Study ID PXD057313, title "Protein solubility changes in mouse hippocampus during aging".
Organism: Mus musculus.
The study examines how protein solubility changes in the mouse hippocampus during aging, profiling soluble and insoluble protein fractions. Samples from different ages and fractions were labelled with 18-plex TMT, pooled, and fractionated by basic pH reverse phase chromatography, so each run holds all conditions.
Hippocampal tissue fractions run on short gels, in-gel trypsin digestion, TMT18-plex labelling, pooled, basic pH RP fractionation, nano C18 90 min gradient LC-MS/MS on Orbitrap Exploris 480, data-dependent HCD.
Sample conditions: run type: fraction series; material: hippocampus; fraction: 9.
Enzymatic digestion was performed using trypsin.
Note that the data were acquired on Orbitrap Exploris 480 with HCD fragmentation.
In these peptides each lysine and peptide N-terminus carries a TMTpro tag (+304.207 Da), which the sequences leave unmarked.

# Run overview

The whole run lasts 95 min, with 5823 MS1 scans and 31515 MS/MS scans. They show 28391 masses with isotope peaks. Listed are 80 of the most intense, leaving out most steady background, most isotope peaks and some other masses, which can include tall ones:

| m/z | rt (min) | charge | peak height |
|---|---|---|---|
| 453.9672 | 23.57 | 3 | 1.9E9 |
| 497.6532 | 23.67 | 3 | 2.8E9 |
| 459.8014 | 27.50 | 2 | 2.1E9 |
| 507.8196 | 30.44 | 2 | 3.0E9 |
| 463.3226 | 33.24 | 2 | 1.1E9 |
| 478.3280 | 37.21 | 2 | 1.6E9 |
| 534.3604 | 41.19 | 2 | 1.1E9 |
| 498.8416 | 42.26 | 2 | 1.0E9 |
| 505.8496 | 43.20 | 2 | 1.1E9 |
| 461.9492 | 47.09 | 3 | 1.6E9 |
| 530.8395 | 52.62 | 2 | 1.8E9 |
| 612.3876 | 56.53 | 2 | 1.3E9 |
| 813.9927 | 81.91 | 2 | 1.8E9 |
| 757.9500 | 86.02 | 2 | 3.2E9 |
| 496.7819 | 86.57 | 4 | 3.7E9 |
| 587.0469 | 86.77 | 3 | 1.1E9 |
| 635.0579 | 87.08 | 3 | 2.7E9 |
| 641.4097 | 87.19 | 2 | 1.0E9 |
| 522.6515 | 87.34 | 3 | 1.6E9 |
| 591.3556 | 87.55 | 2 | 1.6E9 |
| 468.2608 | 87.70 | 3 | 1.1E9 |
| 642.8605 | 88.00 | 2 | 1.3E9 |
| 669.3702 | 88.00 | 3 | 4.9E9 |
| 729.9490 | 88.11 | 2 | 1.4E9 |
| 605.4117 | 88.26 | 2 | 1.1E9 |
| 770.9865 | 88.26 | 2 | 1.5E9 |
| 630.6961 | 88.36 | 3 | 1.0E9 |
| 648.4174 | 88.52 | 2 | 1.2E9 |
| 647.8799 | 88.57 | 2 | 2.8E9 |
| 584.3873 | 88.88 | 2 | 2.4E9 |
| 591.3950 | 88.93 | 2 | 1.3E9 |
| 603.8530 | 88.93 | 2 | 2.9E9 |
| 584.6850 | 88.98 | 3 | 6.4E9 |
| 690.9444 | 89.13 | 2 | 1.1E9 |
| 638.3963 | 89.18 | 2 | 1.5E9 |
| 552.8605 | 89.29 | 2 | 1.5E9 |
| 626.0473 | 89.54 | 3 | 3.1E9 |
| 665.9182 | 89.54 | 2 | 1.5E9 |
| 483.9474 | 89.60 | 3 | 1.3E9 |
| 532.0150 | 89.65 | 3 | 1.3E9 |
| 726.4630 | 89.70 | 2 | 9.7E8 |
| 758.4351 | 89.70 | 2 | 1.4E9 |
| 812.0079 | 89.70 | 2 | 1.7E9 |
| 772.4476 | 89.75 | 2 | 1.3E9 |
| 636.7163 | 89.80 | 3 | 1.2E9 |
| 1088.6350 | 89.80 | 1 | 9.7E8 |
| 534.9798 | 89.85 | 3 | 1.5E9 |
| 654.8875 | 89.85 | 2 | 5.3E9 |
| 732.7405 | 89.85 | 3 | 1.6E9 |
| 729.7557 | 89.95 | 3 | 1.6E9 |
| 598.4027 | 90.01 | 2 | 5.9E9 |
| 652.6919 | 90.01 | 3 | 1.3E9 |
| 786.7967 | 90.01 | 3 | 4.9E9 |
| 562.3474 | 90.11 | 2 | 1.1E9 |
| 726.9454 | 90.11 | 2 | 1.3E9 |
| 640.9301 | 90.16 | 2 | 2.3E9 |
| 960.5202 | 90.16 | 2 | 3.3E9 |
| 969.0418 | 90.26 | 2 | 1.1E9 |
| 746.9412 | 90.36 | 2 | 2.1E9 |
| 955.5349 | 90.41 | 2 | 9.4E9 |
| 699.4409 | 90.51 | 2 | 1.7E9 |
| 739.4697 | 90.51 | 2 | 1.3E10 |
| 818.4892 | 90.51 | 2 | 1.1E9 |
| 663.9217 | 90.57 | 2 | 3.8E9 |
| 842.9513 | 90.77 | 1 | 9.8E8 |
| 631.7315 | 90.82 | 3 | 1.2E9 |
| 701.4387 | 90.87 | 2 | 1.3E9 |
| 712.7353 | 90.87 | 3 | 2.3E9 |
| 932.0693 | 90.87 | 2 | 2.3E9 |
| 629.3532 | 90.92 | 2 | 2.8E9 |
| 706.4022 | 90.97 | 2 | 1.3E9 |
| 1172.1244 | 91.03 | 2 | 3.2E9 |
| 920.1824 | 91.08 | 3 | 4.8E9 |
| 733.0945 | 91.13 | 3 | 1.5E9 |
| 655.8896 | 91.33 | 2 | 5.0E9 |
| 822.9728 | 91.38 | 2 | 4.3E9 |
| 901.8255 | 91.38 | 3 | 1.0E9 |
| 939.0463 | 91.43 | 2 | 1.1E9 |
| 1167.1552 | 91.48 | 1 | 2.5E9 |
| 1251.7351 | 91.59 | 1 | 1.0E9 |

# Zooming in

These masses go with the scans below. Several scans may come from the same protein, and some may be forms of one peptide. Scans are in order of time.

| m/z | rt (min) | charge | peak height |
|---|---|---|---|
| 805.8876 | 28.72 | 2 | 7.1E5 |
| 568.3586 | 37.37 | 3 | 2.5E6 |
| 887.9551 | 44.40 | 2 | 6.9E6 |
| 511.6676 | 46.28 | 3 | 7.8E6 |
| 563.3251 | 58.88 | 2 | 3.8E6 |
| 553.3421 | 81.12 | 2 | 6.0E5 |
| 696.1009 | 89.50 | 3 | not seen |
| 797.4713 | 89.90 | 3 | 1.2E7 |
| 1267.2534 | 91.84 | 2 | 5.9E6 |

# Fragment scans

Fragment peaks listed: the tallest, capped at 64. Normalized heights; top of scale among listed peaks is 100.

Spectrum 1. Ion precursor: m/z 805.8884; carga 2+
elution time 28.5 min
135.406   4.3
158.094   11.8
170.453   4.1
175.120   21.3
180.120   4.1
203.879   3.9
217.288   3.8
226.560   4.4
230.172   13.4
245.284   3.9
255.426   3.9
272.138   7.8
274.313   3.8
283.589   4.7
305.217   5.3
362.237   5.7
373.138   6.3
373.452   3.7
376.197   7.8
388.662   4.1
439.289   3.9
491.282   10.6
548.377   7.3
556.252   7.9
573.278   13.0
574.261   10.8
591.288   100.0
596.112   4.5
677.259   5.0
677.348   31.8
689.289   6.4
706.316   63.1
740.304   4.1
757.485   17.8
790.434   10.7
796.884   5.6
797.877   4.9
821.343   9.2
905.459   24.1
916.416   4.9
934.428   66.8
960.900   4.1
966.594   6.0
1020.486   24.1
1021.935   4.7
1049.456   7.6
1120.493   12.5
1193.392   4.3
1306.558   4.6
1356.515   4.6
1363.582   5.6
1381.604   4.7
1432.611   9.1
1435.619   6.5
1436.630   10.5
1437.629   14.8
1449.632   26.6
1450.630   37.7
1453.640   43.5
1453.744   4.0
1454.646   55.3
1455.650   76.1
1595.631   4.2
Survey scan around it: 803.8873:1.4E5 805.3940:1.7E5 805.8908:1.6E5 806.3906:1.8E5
Suggested sequence: GEADLDDQSSNR
ID confidence: 99%
Labelled peaks: [(591.288, "y5+"), (934.428, "y8+"), (706.316, "y6+"), (677.348, "b4+"), (905.459, "b6+"), (1020.486, "b7+"), (175.120, "y1+"), (573.278, "y5-H2O+"), (1120.493, "y10+"), (158.094, "y1-NH3+"), (574.261, "y5-NH3+"), (790.434, "b5+"), (491.282, "b2+"), (821.343, "y7+"), (272.138, "y2-NH3+"), (376.197, "y3+"), (1049.456, "y9+"), (689.289, "y6-NH3+"), (362.237, "b1+"), (796.884, "precursor-H2O++"), (305.217, "cleaved tag"), (916.416, "y8-H2O+")]

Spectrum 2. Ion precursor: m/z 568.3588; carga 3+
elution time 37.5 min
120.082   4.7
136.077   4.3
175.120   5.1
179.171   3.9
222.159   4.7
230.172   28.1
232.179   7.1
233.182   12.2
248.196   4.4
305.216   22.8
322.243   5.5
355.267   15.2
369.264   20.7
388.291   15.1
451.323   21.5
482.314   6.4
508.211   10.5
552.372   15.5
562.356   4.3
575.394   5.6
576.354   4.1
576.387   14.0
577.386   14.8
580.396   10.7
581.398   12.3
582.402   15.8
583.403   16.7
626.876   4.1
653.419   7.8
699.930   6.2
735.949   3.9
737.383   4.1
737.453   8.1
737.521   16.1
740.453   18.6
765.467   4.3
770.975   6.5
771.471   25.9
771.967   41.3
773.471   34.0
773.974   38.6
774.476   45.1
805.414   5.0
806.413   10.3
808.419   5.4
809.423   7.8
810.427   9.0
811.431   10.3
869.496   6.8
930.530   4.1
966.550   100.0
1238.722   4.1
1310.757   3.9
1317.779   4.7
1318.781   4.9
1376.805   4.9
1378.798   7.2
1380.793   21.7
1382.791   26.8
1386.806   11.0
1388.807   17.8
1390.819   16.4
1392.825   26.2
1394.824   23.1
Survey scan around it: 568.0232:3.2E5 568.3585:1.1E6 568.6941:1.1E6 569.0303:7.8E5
Suggested sequence: KPESTTK
ID confidence: 99%
Labelled peaks: [(966.550, "y6+"), (305.216, "cleaved tag"), (451.323, "y1+"), (369.264, "b1++"), (740.453, "y4+"), (737.521, "b1+"), (552.372, "y2+"), (653.419, "y3+"), (869.496, "y5+"), (482.314, "b3++"), (562.356, "precursor-H2O+++"), (576.354, "b5++"), (626.876, "b6++")]

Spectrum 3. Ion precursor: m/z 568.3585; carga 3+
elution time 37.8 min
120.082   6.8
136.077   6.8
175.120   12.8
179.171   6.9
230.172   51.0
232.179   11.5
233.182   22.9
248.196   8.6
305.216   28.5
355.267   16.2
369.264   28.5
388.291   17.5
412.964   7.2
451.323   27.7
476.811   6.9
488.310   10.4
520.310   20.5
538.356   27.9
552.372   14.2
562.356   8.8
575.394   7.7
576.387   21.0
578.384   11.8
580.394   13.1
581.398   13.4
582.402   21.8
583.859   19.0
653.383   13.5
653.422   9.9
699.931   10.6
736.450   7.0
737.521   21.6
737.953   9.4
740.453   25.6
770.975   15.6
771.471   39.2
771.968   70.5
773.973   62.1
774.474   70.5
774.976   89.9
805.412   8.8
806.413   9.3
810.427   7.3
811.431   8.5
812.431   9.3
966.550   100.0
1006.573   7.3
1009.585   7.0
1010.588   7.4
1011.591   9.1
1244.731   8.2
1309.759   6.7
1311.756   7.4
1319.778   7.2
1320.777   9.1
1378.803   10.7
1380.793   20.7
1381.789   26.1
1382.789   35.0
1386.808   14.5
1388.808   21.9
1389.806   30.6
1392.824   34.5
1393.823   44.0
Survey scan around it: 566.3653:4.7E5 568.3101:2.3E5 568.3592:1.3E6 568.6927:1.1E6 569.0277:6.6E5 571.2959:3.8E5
Same precursor as scan 2 and at about the same time. Shared peaks include that scan's b1+, b1++, y1+, y2+, y3+, y4+ and y6+.
Suggested sequence: KPESTTK
ID confidence: 98%
Labelled peaks: [(966.550, "y6+"), (305.216, "cleaved tag"), (369.264, "b1++"), (451.323, "y1+"), (740.453, "y4+"), (737.521, "b1+"), (552.372, "y2+"), (653.422, "y3+"), (562.356, "precursor-H2O+++")]

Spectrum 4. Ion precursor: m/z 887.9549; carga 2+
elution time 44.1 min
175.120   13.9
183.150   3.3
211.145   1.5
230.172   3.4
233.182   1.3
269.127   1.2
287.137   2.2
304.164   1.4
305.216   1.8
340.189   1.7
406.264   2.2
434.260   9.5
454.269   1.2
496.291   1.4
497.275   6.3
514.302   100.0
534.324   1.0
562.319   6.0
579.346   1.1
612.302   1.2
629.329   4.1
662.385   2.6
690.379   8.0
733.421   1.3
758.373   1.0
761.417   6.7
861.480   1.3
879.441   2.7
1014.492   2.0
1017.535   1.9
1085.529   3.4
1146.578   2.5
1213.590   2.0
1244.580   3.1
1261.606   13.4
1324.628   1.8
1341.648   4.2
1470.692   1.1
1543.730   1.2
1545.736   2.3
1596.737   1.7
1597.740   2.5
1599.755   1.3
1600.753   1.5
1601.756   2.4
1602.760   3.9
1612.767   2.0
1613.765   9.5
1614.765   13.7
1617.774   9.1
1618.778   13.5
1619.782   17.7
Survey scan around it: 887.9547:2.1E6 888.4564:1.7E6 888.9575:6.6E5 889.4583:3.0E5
Suggested sequence: EQQAQQEDPIER
ID confidence: 99%
Labelled peaks: [(514.302, "y4+"), (175.120, "y1+"), (1261.606, "b8+"), (434.260, "b1+"), (690.379, "b3+"), (761.417, "b4+"), (497.275, "y4-NH3+"), (562.319, "b2+"), (1341.648, "y11+"), (629.329, "y5+"), (1085.529, "y9+"), (183.150, "int(PI-CO)"), (1244.580, "b8-NH3+"), (879.441, "precursor-NH3++"), (662.385, "a3+"), (1146.578, "b7+"), (406.264, "a1+"), (287.137, "y2-NH3+"), (1014.492, "y8+"), (1213.590, "y10+"), (1017.535, "b6+"), (305.216, "cleaved tag"), (1324.628, "y11-NH3+"), (340.189, "int(PIE)"), (211.145, "int(PI)"), (304.164, "y2+"), (496.291, "y4-H2O+"), (733.421, "a4+"), (612.302, "y5-NH3+"), (758.373, "y6+"), (534.324, "a2+")]

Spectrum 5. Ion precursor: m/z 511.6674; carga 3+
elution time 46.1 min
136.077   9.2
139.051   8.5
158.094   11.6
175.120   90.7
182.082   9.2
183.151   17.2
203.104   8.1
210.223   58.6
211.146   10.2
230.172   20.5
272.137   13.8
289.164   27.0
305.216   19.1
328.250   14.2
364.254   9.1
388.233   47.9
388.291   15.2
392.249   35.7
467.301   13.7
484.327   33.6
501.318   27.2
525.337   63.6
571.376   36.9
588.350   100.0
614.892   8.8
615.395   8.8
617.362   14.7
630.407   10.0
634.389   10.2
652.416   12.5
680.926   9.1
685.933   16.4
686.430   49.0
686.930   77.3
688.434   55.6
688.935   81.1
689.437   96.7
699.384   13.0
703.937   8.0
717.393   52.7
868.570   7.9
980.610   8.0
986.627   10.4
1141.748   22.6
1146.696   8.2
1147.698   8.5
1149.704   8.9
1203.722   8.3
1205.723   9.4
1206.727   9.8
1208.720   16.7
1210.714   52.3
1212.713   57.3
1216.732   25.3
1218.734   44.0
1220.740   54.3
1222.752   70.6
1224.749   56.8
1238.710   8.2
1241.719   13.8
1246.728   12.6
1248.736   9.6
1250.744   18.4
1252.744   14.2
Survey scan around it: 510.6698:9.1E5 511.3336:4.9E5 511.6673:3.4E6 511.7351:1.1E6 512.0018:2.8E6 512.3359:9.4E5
Suggested sequence: SPQKPIVR
ID confidence: 99%
Labelled peaks: [(175.120, "y1+"), (525.337, "b4++"), (571.376, "y7++"), (392.249, "b1+"), (484.327, "y4+"), (1141.748, "y7+"), (305.216, "cleaved tag"), (617.362, "b3+"), (467.301, "y4-NH3+"), (158.094, "y1-NH3+"), (630.407, "b6++"), (364.254, "a1+")]

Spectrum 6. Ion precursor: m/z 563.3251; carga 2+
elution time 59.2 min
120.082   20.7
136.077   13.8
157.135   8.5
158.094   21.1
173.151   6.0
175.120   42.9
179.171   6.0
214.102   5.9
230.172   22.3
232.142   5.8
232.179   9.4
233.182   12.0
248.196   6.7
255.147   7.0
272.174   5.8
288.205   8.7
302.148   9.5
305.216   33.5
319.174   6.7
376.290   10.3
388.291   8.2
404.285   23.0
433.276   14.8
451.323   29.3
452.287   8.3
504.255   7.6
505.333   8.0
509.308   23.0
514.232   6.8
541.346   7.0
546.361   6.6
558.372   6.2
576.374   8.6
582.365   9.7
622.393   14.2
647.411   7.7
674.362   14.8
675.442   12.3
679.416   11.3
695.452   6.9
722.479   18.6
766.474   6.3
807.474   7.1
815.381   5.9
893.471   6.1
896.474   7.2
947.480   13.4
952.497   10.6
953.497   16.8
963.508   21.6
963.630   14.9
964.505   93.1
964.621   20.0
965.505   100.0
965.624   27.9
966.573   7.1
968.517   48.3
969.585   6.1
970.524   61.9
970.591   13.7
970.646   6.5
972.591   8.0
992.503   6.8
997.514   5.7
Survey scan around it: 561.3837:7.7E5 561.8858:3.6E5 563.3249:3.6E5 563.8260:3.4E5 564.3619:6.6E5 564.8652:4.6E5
Suggested sequence: FGLGQSGR
ID confidence: 99%
Labelled peaks: [(175.120, "y1+"), (305.216, "cleaved tag"), (509.308, "b2+"), (158.094, "y1-NH3+"), (120.082, "immonium F"), (674.362, "y7+"), (622.393, "b3+"), (679.416, "b4+"), (302.148, "y3-NH3+"), (452.287, "b1+"), (504.255, "y5+"), (807.474, "b5+"), (319.174, "y3+"), (232.142, "y2+")]

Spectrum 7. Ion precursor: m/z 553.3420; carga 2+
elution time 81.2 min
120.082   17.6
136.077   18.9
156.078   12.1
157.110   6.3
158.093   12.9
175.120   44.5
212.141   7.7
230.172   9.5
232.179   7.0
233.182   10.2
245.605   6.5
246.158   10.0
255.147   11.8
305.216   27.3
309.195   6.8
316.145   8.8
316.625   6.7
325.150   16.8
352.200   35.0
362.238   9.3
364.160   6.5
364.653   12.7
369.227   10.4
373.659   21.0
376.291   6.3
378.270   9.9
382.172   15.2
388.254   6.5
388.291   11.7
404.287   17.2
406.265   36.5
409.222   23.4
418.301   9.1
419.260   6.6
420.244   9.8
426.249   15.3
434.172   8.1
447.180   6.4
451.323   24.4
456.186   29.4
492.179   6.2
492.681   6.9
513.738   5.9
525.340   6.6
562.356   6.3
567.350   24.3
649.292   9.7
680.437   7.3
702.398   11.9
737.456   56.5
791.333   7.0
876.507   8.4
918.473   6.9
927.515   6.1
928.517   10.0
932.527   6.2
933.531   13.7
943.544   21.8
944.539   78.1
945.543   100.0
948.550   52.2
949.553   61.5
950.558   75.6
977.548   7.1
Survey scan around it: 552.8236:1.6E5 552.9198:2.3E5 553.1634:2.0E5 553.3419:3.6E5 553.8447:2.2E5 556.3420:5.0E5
Suggested sequence: VYLGPPR
ID confidence: 95%
Labelled peaks: [(737.456, "b4+"), (175.120, "y1+"), (352.200, "y3-NH3+"), (305.216, "cleaved tag"), (567.350, "b2+"), (409.222, "y4-NH3+"), (136.077, "immonium Y"), (404.287, "b1+"), (426.249, "y4+"), (158.093, "y1-NH3+"), (702.398, "y6+"), (255.147, "y2-NH3+"), (369.227, "y3+"), (680.437, "b3+"), (376.291, "a1+"), (157.110, "y1-H2O+")]

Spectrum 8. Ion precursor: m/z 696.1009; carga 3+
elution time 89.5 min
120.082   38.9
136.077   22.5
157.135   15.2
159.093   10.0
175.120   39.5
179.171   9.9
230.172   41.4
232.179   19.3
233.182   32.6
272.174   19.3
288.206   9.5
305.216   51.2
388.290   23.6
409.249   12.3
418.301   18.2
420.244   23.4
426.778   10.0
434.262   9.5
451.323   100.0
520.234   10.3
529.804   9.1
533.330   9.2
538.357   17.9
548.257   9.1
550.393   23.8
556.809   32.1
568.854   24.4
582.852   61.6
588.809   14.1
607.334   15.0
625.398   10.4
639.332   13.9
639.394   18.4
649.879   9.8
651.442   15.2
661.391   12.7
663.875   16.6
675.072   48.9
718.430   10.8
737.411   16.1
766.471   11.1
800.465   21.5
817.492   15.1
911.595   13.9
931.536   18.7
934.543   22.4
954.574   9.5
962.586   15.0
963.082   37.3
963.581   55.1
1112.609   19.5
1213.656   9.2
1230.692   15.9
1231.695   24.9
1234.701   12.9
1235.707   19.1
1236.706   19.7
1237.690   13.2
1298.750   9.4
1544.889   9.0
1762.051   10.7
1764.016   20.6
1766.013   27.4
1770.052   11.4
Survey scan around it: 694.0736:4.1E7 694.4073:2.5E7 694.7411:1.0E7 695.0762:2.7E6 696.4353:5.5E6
Suggested sequence: DLQGGIKDLSK
ID confidence: 90%
Labelled peaks: [(451.323, "y1+"), (305.216, "cleaved tag"), (420.244, "b1+"), (538.357, "y2+"), (651.442, "y3+"), (661.391, "b3+"), (766.471, "y4+"), (718.430, "b8++"), (533.330, "b2+")]

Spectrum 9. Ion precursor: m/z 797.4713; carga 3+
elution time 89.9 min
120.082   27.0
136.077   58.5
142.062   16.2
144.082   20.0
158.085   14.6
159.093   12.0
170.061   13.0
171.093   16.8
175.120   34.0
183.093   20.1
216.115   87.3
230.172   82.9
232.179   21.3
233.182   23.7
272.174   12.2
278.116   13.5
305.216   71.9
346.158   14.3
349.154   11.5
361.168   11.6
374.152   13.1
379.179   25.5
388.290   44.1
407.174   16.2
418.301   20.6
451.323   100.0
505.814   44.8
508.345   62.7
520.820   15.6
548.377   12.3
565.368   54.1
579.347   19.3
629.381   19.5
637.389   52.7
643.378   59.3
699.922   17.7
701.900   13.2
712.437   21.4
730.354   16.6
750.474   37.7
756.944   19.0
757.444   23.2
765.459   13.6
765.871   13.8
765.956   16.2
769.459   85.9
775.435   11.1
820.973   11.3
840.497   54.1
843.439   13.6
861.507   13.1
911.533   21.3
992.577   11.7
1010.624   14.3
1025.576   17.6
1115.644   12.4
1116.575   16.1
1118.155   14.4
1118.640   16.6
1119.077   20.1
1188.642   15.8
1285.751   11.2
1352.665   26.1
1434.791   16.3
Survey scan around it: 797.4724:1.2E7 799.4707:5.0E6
Suggested sequence: KGTDFQLNQLEGK
ID confidence: 99%
Labelled peaks: [(451.323, "y1+"), (305.216, "cleaved tag"), (508.345, "y2+"), (643.378, "b6++"), (637.389, "y3+"), (505.814, "b4++"), (750.474, "y4+"), (120.082, "immonium F"), (757.444, "b8++ M+1"), (579.347, "b5++"), (756.944, "b8++"), (699.922, "b7++"), (1010.624, "b4+"), (861.507, "y5-NH3+"), (992.577, "y6+"), (820.973, "b9++"), (1285.751, "b6+")]

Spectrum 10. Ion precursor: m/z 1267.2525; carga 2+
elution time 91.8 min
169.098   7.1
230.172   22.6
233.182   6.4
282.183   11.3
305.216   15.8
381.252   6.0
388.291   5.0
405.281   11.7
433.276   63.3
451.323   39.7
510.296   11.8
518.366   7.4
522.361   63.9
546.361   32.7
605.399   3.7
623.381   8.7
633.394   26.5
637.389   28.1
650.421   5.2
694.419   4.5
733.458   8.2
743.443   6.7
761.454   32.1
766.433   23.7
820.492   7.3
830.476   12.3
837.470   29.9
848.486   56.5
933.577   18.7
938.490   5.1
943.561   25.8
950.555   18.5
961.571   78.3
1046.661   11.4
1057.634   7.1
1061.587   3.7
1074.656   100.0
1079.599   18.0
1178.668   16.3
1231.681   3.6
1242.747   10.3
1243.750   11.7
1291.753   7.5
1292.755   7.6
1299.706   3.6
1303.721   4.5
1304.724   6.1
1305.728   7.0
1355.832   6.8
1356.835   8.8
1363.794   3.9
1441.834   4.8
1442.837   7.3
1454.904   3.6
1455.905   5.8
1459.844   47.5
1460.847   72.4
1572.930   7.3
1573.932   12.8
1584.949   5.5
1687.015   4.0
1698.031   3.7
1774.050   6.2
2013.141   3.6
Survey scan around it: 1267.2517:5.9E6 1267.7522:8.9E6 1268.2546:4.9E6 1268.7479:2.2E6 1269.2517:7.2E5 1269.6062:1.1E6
Suggested sequence: QLSQSLLPAIVELAEDAK
ID confidence: 99%
Labelled peaks: [(1074.656, "b7+"), (961.571, "b6+"), (1460.847, "y11+ M+1"), (522.361, "y2+"), (433.276, "b1+"), (848.486, "b5+"), (1459.844, "y11+"), (451.323, "y1+"), (546.361, "b2+"), (761.454, "b4+"), (837.470, "y5+"), (637.389, "y3+"), (633.394, "b3+"), (943.561, "b6-H2O+"), (766.433, "y4+"), (933.577, "a6+"), (950.555, "y6+"), (1079.599, "y7+"), (1178.668, "y8+"), (305.216, "cleaved tag"), (1573.932, "y12+ M+1"), (830.476, "b5-H2O+"), (510.296, "int(PAIVE)"), (1243.750, "b9+ M+1"), (405.281, "a1+"), (1046.661, "a7+"), (282.183, "int(LPA)"), (1242.747, "b9+"), (1356.835, "b10+ M+1"), (623.381, "int(PAIVEL)"), (733.458, "a4+"), (1292.755, "y9+ M+1"), (1291.753, "y9+"), (518.366, "a2+"), (1572.930, "y12+"), (1442.837, "y11-H2O+ M+1"), (820.492, "a5+"), (169.098, "int(PA)"), (1057.634, "b7-NH3+"), (1355.832, "b10+"), (743.443, "b4-H2O+"), (381.252, "int(PAIV)"), (1455.905, "b11+ M+1"), (1441.834, "y11-H2O+"), (1061.587, "y7-H2O+"), (605.399, "a3+"), (1454.904, "b11+")]

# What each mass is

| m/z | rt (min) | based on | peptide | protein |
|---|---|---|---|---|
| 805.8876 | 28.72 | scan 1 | GEADLDDQSSNR | Ppp1r12b |
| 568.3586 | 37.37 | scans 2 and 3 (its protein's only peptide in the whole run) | KPESTTK | Usp31 (rests on one peptide) |
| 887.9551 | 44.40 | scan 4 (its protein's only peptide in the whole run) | EQQAQQEDPIER | Rabgap1 (rests on one peptide) |
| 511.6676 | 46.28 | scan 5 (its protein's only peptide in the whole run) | SPQKPIVR | Braf (rests on one peptide) |
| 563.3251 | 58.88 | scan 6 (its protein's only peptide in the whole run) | FGLGQSGR | Clasp1 (rests on one peptide) |
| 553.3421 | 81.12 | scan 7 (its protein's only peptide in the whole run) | VYLGPPR | Arhgef10l (rests on one peptide) |
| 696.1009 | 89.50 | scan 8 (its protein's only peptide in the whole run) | DLQGGIKDLSK | Ralbp1 (rests on one peptide) |
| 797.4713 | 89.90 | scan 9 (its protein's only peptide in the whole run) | KGTDFQLNQLEGK | Tf (rests on one peptide) |
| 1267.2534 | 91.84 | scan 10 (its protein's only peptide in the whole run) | QLSQSLLPAIVELAEDAK | Ppp2r1a (or a close relative) (rests on one peptide) |